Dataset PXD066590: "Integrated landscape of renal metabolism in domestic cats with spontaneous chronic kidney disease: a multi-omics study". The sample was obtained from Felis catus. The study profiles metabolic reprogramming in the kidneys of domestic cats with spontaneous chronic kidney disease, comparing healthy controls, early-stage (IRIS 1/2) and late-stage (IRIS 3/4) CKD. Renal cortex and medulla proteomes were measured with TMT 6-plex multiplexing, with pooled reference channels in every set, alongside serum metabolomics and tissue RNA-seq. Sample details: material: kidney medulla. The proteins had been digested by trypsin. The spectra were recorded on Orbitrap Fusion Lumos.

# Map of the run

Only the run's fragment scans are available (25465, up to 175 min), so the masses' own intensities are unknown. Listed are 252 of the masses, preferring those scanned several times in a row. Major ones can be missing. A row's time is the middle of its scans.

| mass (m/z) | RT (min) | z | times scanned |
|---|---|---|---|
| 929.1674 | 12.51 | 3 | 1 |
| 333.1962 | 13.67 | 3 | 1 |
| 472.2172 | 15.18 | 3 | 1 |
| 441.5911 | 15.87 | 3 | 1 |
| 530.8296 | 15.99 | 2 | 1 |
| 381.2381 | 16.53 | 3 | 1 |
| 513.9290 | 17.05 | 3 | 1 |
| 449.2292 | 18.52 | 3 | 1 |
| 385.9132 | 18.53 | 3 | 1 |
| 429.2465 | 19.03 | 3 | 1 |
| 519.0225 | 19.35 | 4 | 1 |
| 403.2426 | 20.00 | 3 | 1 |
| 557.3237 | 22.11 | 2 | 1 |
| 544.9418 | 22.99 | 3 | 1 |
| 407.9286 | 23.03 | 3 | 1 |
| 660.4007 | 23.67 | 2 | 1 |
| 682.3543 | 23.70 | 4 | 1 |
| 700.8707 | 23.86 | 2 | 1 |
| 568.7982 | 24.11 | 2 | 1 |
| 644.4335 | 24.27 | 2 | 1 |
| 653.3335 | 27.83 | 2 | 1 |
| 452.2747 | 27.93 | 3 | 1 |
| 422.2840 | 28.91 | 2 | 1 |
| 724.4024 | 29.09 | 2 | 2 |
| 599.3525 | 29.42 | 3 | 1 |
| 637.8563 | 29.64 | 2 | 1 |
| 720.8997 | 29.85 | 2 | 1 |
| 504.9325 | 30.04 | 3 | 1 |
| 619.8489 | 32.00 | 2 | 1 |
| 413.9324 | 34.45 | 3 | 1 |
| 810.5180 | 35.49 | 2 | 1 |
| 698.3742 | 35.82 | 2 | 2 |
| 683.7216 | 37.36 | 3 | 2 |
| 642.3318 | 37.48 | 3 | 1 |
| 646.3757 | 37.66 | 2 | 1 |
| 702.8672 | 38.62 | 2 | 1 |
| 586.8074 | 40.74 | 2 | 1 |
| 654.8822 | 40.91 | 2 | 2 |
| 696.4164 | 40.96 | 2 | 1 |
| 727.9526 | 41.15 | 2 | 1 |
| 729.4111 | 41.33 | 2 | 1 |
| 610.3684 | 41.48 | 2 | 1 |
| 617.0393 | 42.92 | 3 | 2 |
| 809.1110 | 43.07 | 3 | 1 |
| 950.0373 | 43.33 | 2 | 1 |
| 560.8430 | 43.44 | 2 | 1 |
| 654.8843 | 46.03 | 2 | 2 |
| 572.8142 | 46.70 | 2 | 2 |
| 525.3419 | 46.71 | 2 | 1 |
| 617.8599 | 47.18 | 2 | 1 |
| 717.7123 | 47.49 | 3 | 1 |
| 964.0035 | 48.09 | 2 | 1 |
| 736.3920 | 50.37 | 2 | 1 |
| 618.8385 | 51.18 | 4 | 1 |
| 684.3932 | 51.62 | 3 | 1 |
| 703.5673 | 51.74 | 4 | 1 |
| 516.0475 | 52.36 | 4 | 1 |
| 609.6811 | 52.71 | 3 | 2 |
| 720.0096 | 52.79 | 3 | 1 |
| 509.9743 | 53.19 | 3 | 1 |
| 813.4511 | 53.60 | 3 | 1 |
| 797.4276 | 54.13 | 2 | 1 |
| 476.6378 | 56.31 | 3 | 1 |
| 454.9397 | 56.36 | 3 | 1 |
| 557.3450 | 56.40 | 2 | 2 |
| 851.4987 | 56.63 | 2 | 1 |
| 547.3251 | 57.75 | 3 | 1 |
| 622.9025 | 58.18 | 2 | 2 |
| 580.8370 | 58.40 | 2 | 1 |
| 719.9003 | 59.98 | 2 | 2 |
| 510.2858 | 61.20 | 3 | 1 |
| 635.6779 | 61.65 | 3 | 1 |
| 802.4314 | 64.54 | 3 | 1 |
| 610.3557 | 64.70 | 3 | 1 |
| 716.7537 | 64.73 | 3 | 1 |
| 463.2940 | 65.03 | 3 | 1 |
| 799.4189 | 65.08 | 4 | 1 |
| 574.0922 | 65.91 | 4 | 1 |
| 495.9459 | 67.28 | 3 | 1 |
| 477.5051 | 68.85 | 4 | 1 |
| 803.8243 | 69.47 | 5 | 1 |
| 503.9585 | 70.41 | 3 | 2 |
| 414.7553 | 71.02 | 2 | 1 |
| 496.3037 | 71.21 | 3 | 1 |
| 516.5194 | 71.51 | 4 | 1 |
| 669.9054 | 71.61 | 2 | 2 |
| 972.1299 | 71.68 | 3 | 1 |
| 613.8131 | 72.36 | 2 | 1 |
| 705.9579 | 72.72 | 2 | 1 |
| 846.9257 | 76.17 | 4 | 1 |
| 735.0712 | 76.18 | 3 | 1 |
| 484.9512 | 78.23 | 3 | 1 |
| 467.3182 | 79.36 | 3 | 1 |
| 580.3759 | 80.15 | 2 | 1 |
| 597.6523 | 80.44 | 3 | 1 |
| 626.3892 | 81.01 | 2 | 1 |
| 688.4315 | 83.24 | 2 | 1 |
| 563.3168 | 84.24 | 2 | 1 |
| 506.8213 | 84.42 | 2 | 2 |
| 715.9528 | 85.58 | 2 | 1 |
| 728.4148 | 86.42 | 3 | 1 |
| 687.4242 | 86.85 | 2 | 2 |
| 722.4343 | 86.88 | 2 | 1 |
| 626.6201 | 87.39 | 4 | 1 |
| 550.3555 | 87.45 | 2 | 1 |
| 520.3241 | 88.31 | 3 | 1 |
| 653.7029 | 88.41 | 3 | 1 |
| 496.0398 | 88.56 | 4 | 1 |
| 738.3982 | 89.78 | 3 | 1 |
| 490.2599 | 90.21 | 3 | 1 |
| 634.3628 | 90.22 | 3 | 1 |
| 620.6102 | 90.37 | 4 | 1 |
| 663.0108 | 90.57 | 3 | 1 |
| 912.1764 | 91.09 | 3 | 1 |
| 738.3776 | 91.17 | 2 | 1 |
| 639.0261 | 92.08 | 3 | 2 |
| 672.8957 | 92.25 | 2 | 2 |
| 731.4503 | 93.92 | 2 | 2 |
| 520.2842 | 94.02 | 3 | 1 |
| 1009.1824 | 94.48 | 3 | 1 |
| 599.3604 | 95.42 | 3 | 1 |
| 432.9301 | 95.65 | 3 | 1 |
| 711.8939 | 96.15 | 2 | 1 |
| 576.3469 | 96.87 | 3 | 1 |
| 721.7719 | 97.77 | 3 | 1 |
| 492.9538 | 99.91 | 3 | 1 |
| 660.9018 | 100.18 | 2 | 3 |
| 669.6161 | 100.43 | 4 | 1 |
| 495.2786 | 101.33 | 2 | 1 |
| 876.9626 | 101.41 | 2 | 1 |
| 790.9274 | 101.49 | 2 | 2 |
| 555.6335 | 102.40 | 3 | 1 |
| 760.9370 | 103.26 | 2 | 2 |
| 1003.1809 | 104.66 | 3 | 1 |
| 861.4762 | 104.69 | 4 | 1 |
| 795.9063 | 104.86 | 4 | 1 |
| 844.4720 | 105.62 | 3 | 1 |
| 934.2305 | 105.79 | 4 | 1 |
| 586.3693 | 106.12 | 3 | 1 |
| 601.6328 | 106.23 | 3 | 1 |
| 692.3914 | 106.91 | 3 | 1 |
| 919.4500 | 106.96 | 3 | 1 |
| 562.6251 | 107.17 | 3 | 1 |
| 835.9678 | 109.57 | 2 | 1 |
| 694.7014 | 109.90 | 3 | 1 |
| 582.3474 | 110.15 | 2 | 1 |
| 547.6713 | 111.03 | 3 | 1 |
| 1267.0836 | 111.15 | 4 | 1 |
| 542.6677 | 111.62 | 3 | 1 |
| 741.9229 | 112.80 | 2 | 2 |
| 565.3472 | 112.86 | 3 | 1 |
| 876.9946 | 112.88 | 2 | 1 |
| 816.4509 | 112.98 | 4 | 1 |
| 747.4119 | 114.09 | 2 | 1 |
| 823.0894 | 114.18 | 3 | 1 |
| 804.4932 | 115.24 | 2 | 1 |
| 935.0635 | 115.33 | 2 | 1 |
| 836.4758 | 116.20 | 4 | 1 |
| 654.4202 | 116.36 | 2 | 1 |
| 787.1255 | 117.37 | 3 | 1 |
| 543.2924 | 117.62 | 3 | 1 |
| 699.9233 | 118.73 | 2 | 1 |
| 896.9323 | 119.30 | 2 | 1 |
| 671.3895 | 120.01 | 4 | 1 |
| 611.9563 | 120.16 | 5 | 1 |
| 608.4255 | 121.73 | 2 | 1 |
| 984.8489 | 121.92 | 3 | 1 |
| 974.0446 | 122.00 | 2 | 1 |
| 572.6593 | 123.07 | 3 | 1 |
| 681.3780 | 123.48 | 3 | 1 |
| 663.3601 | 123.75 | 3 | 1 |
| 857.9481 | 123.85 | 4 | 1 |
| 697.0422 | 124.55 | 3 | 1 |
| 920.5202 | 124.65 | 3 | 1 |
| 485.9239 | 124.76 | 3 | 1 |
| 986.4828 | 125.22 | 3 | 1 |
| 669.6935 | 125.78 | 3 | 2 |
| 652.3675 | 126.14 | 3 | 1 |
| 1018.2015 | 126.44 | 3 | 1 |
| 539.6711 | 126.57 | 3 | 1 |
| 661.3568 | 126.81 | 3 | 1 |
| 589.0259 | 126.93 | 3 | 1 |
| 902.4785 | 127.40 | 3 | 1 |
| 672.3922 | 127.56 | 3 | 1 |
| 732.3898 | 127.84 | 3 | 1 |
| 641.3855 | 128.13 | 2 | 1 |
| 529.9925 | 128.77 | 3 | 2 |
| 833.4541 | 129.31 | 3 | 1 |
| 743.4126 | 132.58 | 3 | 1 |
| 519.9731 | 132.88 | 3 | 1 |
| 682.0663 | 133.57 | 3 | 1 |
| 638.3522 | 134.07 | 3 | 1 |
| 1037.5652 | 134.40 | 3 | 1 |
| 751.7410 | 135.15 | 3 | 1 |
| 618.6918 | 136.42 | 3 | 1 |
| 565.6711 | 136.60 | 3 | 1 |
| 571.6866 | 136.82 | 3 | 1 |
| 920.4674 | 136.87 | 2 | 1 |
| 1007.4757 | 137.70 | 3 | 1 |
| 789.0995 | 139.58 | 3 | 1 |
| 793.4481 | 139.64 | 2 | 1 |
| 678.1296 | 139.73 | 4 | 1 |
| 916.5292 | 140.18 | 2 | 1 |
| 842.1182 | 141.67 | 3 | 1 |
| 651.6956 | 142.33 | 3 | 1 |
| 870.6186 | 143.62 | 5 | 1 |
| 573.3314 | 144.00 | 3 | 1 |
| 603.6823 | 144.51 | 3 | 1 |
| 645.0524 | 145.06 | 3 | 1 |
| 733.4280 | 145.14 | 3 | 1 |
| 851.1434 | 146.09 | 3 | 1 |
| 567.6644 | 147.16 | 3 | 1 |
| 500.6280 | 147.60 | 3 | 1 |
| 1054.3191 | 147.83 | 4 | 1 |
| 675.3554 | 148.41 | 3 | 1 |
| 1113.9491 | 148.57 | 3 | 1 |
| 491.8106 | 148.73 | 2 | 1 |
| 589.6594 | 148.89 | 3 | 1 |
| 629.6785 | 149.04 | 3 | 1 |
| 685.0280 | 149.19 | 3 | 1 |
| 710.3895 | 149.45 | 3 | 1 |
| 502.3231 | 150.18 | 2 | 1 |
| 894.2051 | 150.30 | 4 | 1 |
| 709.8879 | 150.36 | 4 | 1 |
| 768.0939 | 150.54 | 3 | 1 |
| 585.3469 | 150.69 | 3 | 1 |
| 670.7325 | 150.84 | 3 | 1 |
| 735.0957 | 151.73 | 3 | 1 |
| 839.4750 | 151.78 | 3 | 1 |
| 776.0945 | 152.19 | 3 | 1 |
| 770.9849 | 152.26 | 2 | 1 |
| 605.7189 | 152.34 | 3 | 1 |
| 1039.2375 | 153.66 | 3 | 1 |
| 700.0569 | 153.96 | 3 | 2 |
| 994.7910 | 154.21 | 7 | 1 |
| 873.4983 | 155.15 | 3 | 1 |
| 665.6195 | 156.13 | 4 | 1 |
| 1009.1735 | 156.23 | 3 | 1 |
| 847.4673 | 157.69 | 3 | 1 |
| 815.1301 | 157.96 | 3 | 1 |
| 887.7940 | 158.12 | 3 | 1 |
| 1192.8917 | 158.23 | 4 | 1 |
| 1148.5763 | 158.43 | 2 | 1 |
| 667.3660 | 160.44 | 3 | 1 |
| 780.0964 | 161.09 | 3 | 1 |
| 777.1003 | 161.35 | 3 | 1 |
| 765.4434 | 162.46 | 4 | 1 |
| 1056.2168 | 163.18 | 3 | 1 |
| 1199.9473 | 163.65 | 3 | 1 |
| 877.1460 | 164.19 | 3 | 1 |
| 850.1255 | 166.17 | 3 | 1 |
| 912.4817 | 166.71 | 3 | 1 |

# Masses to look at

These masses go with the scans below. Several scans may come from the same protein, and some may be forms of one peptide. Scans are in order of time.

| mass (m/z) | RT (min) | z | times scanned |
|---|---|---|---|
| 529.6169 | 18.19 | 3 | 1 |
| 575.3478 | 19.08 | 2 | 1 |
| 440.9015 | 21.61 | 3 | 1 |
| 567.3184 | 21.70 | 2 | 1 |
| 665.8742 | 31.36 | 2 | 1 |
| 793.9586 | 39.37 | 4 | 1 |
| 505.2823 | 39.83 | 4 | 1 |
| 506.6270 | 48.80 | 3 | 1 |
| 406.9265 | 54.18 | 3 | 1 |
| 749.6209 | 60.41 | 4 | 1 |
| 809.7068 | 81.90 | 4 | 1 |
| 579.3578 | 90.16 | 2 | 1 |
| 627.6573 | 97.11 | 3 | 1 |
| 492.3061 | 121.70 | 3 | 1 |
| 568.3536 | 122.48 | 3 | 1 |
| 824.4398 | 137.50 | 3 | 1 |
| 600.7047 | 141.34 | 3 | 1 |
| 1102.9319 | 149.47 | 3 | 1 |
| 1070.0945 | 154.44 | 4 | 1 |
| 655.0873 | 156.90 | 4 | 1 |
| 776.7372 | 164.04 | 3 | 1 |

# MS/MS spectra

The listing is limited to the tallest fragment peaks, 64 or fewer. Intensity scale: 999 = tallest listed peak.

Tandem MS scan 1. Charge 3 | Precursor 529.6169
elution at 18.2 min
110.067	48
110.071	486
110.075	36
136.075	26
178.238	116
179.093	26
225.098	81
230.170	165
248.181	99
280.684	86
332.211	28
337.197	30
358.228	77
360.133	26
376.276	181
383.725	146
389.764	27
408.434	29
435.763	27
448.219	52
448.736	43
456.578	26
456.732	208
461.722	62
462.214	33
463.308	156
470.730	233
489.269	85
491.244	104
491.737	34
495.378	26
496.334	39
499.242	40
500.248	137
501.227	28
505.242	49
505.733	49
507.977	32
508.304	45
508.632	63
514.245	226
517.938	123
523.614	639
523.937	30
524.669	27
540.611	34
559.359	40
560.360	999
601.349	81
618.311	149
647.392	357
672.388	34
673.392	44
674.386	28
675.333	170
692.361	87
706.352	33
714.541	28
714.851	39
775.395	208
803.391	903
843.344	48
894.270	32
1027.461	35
Peaks accounted for:
- 110.07: imm. H
- 225.10: int. HS
- 230.17: tag ion
- 280.68: y3^2+
- 358.23: b1
- 376.28: y1
- 383.73: y5-H2O^2+
- 461.72: b6-H2O^2+
- 462.21: b6-NH3^2+
- 463.31: y2
- 470.73: b6^2+
- 489.27: b2
- 505.24: b7-H2O^2+
- 505.73: b7-NH3^2+
- 514.25: b7^2+
- 523.61: p-H2O^3+
- 523.94: p-NH3^3+
- 560.36: y3
- 618.31: b3
- 647.39: y4
- 675.33: b4
- 775.40: a5
- 803.39: b5
Ranking:
- [+229.1629]-QMEGQHSPSK[+229.1629] | 99%

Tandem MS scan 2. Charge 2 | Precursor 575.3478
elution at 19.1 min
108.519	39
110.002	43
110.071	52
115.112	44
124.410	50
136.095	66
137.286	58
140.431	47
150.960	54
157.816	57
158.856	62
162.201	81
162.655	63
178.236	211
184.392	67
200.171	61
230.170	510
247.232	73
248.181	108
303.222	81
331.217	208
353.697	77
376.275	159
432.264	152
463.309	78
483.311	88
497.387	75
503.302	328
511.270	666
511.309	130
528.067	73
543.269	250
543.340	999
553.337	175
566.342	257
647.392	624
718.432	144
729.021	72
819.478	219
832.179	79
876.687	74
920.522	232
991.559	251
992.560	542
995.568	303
Peaks accounted for:
- 230.17: tag ion
- 303.22: a1
- 331.22: b1
- 376.28: y1
- 432.26: b2
- 463.31: y2
- 503.30: b3
- 566.34: p-H2O^2+
- 647.39: y4
- 718.43: y5
- 819.48: y6
Ranking:
- [+229.1629]-TTAPSSK[+229.1629] | 99%

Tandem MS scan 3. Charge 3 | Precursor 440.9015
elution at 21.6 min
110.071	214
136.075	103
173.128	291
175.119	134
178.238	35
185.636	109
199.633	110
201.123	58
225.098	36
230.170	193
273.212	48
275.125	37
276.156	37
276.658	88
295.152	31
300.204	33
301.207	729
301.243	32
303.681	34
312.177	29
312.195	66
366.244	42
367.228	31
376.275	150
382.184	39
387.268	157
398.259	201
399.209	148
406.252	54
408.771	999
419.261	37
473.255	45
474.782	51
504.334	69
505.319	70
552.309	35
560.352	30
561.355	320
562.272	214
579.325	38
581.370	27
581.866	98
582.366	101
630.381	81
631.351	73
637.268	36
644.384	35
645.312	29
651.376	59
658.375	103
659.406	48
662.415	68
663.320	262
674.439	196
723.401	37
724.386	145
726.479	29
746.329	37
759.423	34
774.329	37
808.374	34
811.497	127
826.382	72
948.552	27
Peaks accounted for:
- 110.07: imm. H
- 136.08: imm. Y
- 175.12: y1
- 230.17: tag ion
- 273.21: a1
- 295.15: y2-NH3
- 301.21: b1
- 312.18: y2
- 382.18: y3-NH3
- 398.26: b2
- 399.21: y3
- 562.27: y4
- 630.38: a4
- 645.31: y5-H2O
- 658.38: b4
- 663.32: y5
- 759.42: b5
- 808.37: y6-H2O
- 826.38: y6
Ranking:
- [+229.1629]-APPYTYSHR | 99%

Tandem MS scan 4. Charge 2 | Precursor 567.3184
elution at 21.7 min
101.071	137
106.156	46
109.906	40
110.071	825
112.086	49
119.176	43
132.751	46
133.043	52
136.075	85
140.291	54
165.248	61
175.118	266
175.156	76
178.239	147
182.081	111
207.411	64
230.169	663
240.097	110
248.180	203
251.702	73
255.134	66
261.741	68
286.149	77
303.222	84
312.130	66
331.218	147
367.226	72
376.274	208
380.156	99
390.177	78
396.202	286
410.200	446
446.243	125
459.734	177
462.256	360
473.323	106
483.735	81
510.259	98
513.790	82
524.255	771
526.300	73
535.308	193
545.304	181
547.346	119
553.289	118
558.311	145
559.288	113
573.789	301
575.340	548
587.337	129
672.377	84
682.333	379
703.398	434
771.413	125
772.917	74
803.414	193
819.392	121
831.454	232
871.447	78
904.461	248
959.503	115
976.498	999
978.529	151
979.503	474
Peaks accounted for:
- 101.07: imm. Q
- 112.09: imm. R-NH3
- 175.12: y1
- 230.17: tag ion
- 286.15: y2-NH3
- 303.22: a1
- 331.22: b1
- 462.26: b2
- 547.35: a3
- 558.31: p-H2O^2+
- 559.29: y4
- 575.34: b3
- 672.38: y5
- 703.40: b4
- 803.41: y6
- 831.45: b5
- 959.50: b6
Ranking:
- [+229.1629]-TMIQQQR | 98%

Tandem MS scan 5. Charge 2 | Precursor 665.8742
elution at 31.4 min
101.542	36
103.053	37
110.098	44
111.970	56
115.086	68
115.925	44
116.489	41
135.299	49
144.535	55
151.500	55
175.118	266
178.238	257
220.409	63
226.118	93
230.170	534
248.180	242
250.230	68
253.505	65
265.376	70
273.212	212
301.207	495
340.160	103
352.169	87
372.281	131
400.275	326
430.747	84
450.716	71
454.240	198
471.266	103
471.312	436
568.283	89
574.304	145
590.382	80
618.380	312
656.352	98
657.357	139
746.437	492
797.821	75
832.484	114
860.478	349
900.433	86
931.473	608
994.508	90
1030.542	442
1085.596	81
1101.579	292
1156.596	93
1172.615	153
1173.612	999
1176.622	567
Peaks accounted for:
- 175.12: y1
- 226.12: int. PQ
- 230.17: tag ion
- 273.21: a1
- 301.21: b1
- 340.16: int. QNP
- 372.28: a2
- 400.28: b2
- 454.24: y4-NH3
- 471.27: y4
- 471.31: b3
- 568.28: y5-NH3
- 590.38: a4
- 618.38: b4
- 657.36: p-NH3^2+
- 746.44: b5
- 832.48: a6
- 860.48: b6
- 931.47: y8
- 1030.54: y9
- 1085.60: b8
Ranking:
- [+229.1629]-AVAFQNPQAR | 99%

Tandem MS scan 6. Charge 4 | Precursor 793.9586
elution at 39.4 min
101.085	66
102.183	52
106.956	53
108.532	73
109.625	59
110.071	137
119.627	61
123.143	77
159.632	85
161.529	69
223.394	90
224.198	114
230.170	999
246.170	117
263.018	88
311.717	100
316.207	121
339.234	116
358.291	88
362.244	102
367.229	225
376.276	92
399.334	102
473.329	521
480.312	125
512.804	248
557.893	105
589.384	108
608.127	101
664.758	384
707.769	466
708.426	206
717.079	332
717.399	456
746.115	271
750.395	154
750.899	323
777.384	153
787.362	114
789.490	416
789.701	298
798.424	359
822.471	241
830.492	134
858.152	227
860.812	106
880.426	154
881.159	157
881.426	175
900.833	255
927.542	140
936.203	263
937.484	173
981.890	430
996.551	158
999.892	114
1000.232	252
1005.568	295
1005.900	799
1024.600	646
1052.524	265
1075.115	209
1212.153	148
Peaks accounted for:
- 110.07: imm. H
- 230.17: tag ion
- 339.23: a1
- 367.23: b1
- 376.28: y1
- 473.33: y2
- 480.31: b2
- 512.80: y7^2+
- 664.76: y12^3+
- 707.77: y13^3+
- 708.43: b4
- 717.08: b13^3+
- 746.12: y14^3+
- 789.49: y10^2+
- 789.70: p-NH3^4+
- 798.42: b10^2+
- 822.47: b5
- 830.49: y5
- 858.15: b17^3+
- 860.81: y17^3+
- 900.83: b18^3+
- 927.54: y6
- 936.20: y19^3+
- 937.48: b6
- 1024.60: y7
- 1052.52: b7
- 1075.12: b13^2+
Ranking:
- [+229.1629]-HLLDNDDEGK[+229.1629]PVK[+229.1629]PPTQQPK[+229.1629] | 99%

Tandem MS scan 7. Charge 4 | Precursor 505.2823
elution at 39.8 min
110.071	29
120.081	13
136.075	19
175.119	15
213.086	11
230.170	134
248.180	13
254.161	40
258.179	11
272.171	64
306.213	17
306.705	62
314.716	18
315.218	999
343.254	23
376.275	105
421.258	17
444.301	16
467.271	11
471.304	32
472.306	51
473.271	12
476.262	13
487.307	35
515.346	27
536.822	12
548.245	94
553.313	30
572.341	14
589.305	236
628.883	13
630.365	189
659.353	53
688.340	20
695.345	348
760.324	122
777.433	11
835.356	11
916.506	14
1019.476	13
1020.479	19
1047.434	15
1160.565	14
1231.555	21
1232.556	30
Peaks accounted for:
- 120.08: imm. F
- 213.09: int. DP
- 230.17: tag ion
- 254.16: int. PR
- 258.18: y2-NH3^2+
- 306.71: y3-NH3^2+
- 315.22: y3^2+
- 343.25: b1
- 376.28: y1
- 421.26: y5^2+
- 444.30: b2
- 467.27: b6^2+
- 548.25: int. DFRE
- 589.31: b8^2+
- 630.37: b4
- 695.35: b10^2+
- 777.43: b5
- 916.51: b6-NH3
Ranking:
- [+229.1629]-LTADFREDPDPRK[+229.1629] | 99%

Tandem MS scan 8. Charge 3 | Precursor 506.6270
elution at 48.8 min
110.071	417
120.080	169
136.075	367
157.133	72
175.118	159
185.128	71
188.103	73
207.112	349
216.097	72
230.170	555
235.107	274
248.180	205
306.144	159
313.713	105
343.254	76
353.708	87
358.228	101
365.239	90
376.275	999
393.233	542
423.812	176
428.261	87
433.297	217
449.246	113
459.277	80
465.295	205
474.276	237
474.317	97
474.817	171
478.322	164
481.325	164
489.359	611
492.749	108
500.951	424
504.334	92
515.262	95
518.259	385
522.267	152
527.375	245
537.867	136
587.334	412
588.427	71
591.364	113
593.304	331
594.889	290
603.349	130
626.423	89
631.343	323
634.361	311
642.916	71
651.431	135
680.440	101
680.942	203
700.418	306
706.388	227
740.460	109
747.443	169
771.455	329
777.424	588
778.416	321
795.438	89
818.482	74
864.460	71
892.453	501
Peaks accounted for:
- 110.07: imm. H
- 120.08: imm. F
- 230.17: tag ion
- 313.71: y3^2+
- 358.23: b1
- 376.28: y1
- 489.36: y2
- 500.95: p-NH3^3+
- 515.26: b6^2+
- 518.26: b2
- 603.35: a3
- 626.42: y3
- 631.34: b3
- 740.46: y4
- 778.42: b4
- 864.46: a5
- 892.45: b5
Ranking:
- [+229.1629]-QC[+57.0215]IFNHLK[+229.1629] | 99%

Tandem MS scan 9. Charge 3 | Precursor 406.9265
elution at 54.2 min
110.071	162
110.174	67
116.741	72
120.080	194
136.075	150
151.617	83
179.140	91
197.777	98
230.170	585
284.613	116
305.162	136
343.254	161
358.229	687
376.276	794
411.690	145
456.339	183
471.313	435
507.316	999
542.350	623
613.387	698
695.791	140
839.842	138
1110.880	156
Peaks accounted for:
- 230.17: tag ion
- 358.23: b1
- 376.28: y1
- 471.31: b2
- 507.32: y2
- 542.35: b3
- 613.39: b4
Ranking:
- [+229.1629]-QIAAVMK[+229.1629] | 99%

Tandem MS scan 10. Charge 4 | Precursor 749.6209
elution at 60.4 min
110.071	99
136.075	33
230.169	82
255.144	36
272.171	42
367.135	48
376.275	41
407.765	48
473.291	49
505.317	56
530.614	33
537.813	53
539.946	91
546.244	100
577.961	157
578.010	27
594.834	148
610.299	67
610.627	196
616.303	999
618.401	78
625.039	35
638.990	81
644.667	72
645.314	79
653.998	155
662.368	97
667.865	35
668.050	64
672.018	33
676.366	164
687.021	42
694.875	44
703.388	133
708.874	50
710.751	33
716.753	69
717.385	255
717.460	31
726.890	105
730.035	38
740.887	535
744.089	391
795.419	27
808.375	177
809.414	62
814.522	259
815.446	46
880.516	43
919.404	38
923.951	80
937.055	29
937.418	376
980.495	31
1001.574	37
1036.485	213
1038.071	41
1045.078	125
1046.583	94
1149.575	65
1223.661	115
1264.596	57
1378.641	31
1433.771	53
Peaks accounted for:
- 110.07: imm. H
- 136.08: imm. Y
- 230.17: tag ion
- 255.14: y2-NH3
- 272.17: y2
- 367.14: int. HND
- 473.29: b4^2+
- 537.81: b5^2+
- 539.95: b9^3+
- 546.24: y4
- 577.96: b10^3+
- 594.83: b6^2+
- 616.30: b11^3+
- 645.31: y5
- 654.00: b12^3+
- 676.37: b7^2+
- 687.02: b13^3+
- 730.04: b14^3+
- 740.89: b8^2+
- 808.38: y6
- 809.41: b9^2+
- 919.40: y7-H2O
- 923.95: b11^2+
- 937.42: y7
- 980.50: b12^2+
- 1036.49: y8
- 1149.58: y9
- 1264.60: y10
- 1378.64: y11
Ranking:
- [+229.1629]-ETQK[+229.1629]ENYEHNDLVEYVC[+57.0215]NPR | 99%

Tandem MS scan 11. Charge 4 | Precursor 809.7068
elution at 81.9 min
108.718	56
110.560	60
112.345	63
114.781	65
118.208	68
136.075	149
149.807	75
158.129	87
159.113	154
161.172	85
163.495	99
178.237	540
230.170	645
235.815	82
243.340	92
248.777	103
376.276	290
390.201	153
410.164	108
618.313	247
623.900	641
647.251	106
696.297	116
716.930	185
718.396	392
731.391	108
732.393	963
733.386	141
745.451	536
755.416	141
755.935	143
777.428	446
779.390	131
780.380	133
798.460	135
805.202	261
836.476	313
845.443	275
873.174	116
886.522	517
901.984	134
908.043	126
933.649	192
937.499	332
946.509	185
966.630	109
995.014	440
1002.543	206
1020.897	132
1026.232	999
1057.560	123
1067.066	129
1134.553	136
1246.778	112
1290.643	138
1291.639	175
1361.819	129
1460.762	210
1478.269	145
Peaks accounted for:
- 230.17: tag ion
- 376.28: y1
- 390.20: b1
- 618.31: b3
- 623.90: y8^2+
- 716.93: y10^2+
- 731.39: b4
- 732.39: b8^2+
- 733.39: int. SC[+57.0215]QK[+229.1629]
- 805.20: p-NH3^4+
- 845.44: b10^2+
- 873.17: y18^3+
- 886.52: y13^2+
- 901.98: b11^2+
- 933.65: y4
- 937.50: b12^2+
- 995.01: b13^2+
- 1246.78: y8
- 1361.82: y9
Ranking:
- [+229.1629]-C[+57.0215]VEISC[+57.0215]QK[+229.1629]PEIAN[+0.9840]GNAASLK[+229.1629]K[+229.1629] picked at isotope +1 | 90%

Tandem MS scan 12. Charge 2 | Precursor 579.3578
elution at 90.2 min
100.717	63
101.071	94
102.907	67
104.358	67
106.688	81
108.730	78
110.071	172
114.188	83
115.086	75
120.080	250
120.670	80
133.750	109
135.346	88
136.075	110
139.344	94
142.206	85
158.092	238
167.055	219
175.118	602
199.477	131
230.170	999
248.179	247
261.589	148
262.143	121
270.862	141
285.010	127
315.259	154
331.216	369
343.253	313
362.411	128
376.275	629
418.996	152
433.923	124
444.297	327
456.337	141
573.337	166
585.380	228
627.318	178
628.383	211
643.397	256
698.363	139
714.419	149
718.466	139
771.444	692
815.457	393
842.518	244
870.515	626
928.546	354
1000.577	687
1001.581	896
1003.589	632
Peaks accounted for:
- 158.09: y1-NH3
- 175.12: y1
- 230.17: tag ion
- 315.26: a1
- 343.25: b1
- 444.30: y4
- 456.34: b2
- 573.34: y5
- 585.38: b3
- 714.42: b4
- 771.44: b5
- 815.46: y7
- 842.52: a6
- 870.52: b6
Ranking:
- [+229.1629]-LLEEGVLR | 99%

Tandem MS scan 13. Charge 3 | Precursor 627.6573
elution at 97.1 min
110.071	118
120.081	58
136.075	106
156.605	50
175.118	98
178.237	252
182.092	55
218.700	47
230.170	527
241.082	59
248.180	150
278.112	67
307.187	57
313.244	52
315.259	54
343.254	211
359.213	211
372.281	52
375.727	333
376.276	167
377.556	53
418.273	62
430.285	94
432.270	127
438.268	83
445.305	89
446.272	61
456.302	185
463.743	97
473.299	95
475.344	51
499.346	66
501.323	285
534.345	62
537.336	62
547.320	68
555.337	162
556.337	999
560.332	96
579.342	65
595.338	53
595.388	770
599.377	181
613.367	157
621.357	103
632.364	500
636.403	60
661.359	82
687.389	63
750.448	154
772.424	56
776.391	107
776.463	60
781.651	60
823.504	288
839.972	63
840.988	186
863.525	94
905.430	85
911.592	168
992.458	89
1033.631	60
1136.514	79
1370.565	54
Peaks accounted for:
- 175.12: y1
- 230.17: tag ion
- 430.29: b2
- 446.27: y4
- 501.32: b3
- 547.32: y5
- 632.36: b4
- 661.36: y6
- 776.39: y7
- 905.43: y8
- 992.46: y9
- 1136.51: y11
Ranking:
- [+229.1629]-SLAMLGSSEDNTALSR | 98%

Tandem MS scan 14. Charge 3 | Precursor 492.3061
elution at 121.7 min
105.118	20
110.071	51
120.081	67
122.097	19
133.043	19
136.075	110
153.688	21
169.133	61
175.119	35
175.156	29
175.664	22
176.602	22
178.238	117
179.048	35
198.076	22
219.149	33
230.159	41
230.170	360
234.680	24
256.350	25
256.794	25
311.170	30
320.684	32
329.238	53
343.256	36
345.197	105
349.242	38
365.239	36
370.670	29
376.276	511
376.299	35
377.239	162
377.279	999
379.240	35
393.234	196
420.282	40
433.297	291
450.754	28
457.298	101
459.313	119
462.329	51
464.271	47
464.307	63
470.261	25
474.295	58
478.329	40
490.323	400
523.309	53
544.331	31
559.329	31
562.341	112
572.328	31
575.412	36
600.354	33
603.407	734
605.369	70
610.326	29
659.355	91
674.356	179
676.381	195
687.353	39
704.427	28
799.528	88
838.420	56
Peaks accounted for:
- 120.08: imm. F
- 230.17: tag ion
- 311.17: int. PVN
- 349.24: a1
- 376.28: y1
- 377.24: b1
- 433.30: y2
- 462.33: a2
- 490.32: b2
- 544.33: y3-H2O
- 562.34: y3
- 575.41: a3
- 603.41: b3
- 659.36: y4-NH3
- 676.38: y4
- 799.53: b5
Ranking:
- [+229.1629]-FLLPVNEGK[+229.1629] | 99%

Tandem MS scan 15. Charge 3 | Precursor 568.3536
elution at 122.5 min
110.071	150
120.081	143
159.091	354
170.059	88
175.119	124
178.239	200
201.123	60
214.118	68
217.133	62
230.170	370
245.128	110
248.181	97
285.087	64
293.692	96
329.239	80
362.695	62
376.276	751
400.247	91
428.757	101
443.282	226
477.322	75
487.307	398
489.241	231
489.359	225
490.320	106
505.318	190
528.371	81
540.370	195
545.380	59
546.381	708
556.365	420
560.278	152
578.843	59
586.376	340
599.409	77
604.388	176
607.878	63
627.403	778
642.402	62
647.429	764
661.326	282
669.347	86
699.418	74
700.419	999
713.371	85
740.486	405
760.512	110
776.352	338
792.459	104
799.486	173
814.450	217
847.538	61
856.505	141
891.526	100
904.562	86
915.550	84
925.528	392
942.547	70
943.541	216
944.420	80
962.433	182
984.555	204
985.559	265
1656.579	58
Peaks accounted for:
- 201.12: int. SI
- 214.12: int. VN
- 230.17: tag ion
- 376.28: y1
- 487.31: b3
- 489.36: y2
- 528.37: y3-H2O
- 546.38: y3
- 586.38: b4
- 647.43: y4
- 700.42: b5
- 760.51: y5
- 799.49: b6
- 847.54: y6
- 856.51: b7
- 904.56: y7
- 915.55: a8
- 925.53: b8-H2O
- 943.54: b8
Ranking:
- [+229.1629]-GSIVNVGSITGLK[+229.1629] | 99%

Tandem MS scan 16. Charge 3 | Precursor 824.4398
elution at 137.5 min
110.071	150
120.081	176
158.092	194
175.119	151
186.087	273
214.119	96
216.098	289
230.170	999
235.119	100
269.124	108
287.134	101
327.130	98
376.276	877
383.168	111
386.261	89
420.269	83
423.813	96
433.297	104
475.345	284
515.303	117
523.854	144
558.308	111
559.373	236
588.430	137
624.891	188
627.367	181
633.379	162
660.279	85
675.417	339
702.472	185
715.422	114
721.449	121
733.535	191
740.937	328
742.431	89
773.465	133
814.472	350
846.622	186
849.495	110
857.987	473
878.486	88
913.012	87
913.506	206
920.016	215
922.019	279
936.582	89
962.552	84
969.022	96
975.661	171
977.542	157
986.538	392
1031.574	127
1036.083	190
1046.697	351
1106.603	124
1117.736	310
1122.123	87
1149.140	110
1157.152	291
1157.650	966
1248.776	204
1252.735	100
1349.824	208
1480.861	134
Peaks accounted for:
- 120.08: imm. F
- 158.09: a2
- 186.09: b2
- 214.12: int. NV
- 216.10: int. TN
- 230.17: tag ion
- 269.12: b3-H2O
- 287.13: b3
- 376.28: y1
- 383.17: b4-H2O
- 423.81: y3^2+
- 523.85: y5^2+
- 559.37: y6^2+
- 624.89: y7^2+
- 675.42: y8^2+
- 733.54: y2
- 740.94: y9^2+
- 814.47: y10^2+
- 846.62: y3
- 857.99: y11^2+
- 913.01: y12-H2O^2+
- 913.51: y12-NH3^2+
- 922.02: y12^2+
- 975.66: y4
- 977.54: y13-H2O^2+
- 986.54: y13^2+
- 1046.70: y5
- 1117.74: y6
- 1248.78: y7
- 1349.82: y8
- 1480.86: y9
Ranking:
- NATNVEQSFMTMAAEIK[+229.1629]K[+229.1629] | 99%

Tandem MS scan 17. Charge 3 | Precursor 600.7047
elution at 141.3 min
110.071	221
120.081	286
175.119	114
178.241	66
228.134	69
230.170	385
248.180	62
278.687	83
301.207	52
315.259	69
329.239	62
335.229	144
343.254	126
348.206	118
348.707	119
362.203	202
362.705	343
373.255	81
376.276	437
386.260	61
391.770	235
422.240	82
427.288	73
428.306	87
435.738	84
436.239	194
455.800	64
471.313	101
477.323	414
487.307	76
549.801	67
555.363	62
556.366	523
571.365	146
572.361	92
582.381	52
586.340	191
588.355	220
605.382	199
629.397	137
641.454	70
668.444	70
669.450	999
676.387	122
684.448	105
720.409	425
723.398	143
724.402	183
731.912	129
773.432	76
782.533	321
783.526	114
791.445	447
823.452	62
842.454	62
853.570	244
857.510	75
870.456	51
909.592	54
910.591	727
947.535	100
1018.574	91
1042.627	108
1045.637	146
Peaks accounted for:
- 228.13: int. VQ
- 230.17: tag ion
- 329.24: b1
- 376.28: y1
- 428.31: b2
- 477.32: y2
- 556.37: b3
- 588.36: y3-NH3
- 605.38: y3
- 641.45: a4
- 669.45: b4
- 720.41: y4
- 773.43: y5-H2O
- 782.53: b5
- 791.45: y5
- 853.57: b6
- 910.59: b7
- 947.54: y7
- 1018.57: y8
Ranking:
- [+229.1629]-VVQLLAGVADQTK[+229.1629] | 99%

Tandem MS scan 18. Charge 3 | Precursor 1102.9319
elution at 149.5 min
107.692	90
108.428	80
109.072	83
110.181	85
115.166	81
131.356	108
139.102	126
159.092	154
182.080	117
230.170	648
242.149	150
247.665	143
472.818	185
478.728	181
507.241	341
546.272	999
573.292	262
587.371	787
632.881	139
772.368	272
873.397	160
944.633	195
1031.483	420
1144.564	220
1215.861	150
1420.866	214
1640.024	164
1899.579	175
Peaks accounted for:
- 159.09: imm. W
- 230.17: tag ion
- 242.15: int. IQ
- 472.82: y5^2+
- 546.27: b4
- 587.37: y4
- 772.37: b6
- 944.63: y5
- 1031.48: b9
- 1144.56: b10
- 1420.87: y9
Ranking:
- [+229.1629]-GGSDPETTGIQIWSEVFTVEK[+229.1629]PGGK[+229.1629] | 90%

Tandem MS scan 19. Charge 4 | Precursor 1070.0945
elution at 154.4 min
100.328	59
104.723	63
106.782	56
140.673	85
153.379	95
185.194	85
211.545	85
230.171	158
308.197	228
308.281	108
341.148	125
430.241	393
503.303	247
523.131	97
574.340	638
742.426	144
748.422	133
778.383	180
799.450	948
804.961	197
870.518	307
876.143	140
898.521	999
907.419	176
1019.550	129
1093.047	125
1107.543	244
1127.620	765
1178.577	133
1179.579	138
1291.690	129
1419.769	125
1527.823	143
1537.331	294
Peaks accounted for:
- 230.17: tag ion
- 308.20: int. PPL
- 341.15: int. PQD
- 430.24: y4
- 503.30: b3
- 574.34: b4
- 742.43: b6
- 778.38: y7
- 799.45: b7
- 870.52: a8
- 898.52: b8
- 907.42: y8
- 1107.54: y10
- 1178.58: y11
- 1179.58: y11 iso1
- 1527.82: b14-H2O
Ranking:
- [+229.1629]-TTAAPAGVPPLPQDLEFTK[+229.1629]LPNGLVIASLENYAPASR | 90%

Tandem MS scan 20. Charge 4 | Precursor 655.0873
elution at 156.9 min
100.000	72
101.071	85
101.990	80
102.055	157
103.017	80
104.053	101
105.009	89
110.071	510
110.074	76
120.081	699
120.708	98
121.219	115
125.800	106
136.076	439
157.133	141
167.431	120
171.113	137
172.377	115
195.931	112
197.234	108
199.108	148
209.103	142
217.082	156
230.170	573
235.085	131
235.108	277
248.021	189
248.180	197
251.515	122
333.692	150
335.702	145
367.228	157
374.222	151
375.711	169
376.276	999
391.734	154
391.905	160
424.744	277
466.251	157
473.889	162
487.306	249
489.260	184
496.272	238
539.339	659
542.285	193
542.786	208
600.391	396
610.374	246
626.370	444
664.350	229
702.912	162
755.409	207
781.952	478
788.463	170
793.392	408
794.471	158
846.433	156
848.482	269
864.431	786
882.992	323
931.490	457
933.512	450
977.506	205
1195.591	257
Peaks accounted for:
- 102.06: imm. E
- 120.08: imm. F
- 136.08: imm. Y
- 230.17: tag ion
- 376.28: y1
- 539.34: y2
- 626.37: y3
- 664.35: b4
- 755.41: y4
- 793.39: b5
- 864.43: b6
- 977.51: b7
Ranking:
- [+229.1629]-TAFDEAIAELDTLNEESYK[+229.1629] | 90%

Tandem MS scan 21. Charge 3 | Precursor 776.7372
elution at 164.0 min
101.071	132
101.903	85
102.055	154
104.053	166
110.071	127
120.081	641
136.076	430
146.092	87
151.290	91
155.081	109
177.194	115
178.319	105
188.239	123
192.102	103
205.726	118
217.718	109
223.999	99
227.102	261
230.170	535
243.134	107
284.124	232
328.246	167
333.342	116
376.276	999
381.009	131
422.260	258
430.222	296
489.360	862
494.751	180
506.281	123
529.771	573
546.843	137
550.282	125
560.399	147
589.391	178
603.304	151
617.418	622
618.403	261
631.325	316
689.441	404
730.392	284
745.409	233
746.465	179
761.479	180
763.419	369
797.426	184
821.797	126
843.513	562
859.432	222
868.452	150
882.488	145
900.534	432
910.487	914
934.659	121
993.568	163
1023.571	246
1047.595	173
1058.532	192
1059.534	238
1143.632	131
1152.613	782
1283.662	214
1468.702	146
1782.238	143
Peaks accounted for:
- 101.07: imm. Q
- 102.06: imm. E
- 104.05: imm. M
- 120.08: imm. F
- 230.17: tag ion
- 376.28: y1
- 489.36: y2
- 618.40: y3
- 631.33: b4
- 689.44: y4
- 730.39: b5
- 859.43: b6
- 1058.53: b8
- 1059.53: b8 iso1
Ranking:
- [+229.1629]-N[+0.9840]ATNVEQAFMTMAAEIK[+229.1629] | 55%
- [+229.1629]-NATN[+0.9840]VEQAFMTMAAEIK[+229.1629] | 40%
The peaks do not settle the modification site.

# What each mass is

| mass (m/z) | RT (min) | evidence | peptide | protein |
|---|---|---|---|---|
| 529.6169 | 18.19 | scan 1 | [+229.1629]-QMEGQHSPSK[+229.1629] | CAST |
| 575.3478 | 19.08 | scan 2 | [+229.1629]-TTAPSSK[+229.1629] | CAST |
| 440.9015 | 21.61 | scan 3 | [+229.1629]-APPYTYSHR | FAM162A |
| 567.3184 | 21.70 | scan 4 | [+229.1629]-TMIQQQR | CBR4 |
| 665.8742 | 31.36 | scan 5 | [+229.1629]-AVAFQNPQAR | UQCRC2 |
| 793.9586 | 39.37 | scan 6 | [+229.1629]-HLLDNDDEGK[+229.1629]PVK[+229.1629]PPTQQPK[+229.1629] | CAST |
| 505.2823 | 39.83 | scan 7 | [+229.1629]-LTADFREDPDPRK[+229.1629] | GOT1 |
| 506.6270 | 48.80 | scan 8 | [+229.1629]-QC[+57.0215]IFNHLK[+229.1629] | CFH |
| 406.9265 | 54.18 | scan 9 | [+229.1629]-QIAAVMK[+229.1629] | GOT1 |
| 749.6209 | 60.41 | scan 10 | [+229.1629]-ETQK[+229.1629]ENYEHNDLVEYVC[+57.0215]NPR | CFH |
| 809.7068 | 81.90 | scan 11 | [+229.1629]-C[+57.0215]VEISC[+57.0215]QK[+229.1629]PEIAN[+0.9840]GNAASLK[+229.1629]K[+229.1629] picked at isotope +1 | CFH |
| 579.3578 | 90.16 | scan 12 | [+229.1629]-LLEEGVLR | PDXDC1 |
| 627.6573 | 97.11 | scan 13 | [+229.1629]-SLAMLGSSEDNTALSR | SNX1 |
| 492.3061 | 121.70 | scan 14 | [+229.1629]-FLLPVNEGK[+229.1629] | SBDS |
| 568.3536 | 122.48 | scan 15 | [+229.1629]-GSIVNVGSITGLK[+229.1629] | CBR4 |
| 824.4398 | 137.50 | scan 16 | NATNVEQSFMTMAAEIK[+229.1629]K[+229.1629] | RAB1A |
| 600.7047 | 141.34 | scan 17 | [+229.1629]-VVQLLAGVADQTK[+229.1629] | SLC25A12 |
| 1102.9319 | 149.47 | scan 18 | [+229.1629]-GGSDPETTGIQIWSEVFTVEK[+229.1629]PGGK[+229.1629] | ATL3 |
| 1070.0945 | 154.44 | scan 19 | [+229.1629]-TTAAPAGVPPLPQDLEFTK[+229.1629]LPNGLVIASLENYAPASR | UQCRC2 |
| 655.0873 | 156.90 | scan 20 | [+229.1629]-TAFDEAIAELDTLNEESYK[+229.1629] | YWHAB |
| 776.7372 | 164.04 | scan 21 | [+229.1629]-N[+0.9840]ATNVEQAFMTMAAEIK[+229.1629] (site uncertain) | a variant or close relative of RAB1A |

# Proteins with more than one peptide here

- Scans 1, 2 and 6: 3 peptides of Calpastatin (CAST, A0ABI7WUM1). These scans cover residues 97-106, 705-724 and 764-770 of its 799 residues.
- Scans 4 and 15: 2 peptides of 3-ketoacyl-[acyl-carrier-protein] reductase beta subunit (CBR4, A0ABI7WR61). These scans cover residues 121-140 of its 237 residues.
- Scans 5 and 19: 2 peptides of Ubiquinol-cytochrome c reductase core protein 2 (UQCRC2, A0ABI7YQ76). These scans cover residues 24-60 and 163-172 of its 453 residues.
- Scans 7 and 9: 2 peptides of Aspartate aminotransferase (GOT1, A0ABI7YEG4). These scans cover residues 21-33 and 208-214 of its 413 residues.
- Scans 8, 10 and 11: 3 peptides of Sushi domain-containing protein (CFH, A0ABI7ZF47). These scans cover residues 205-225, 388-395 and 642-661 of its 1181 residues.
- Scans 16 and 21: 2 peptides of small monomeric GTPase (RAB1A, A0ABI7ZMN3) or of its close relatives.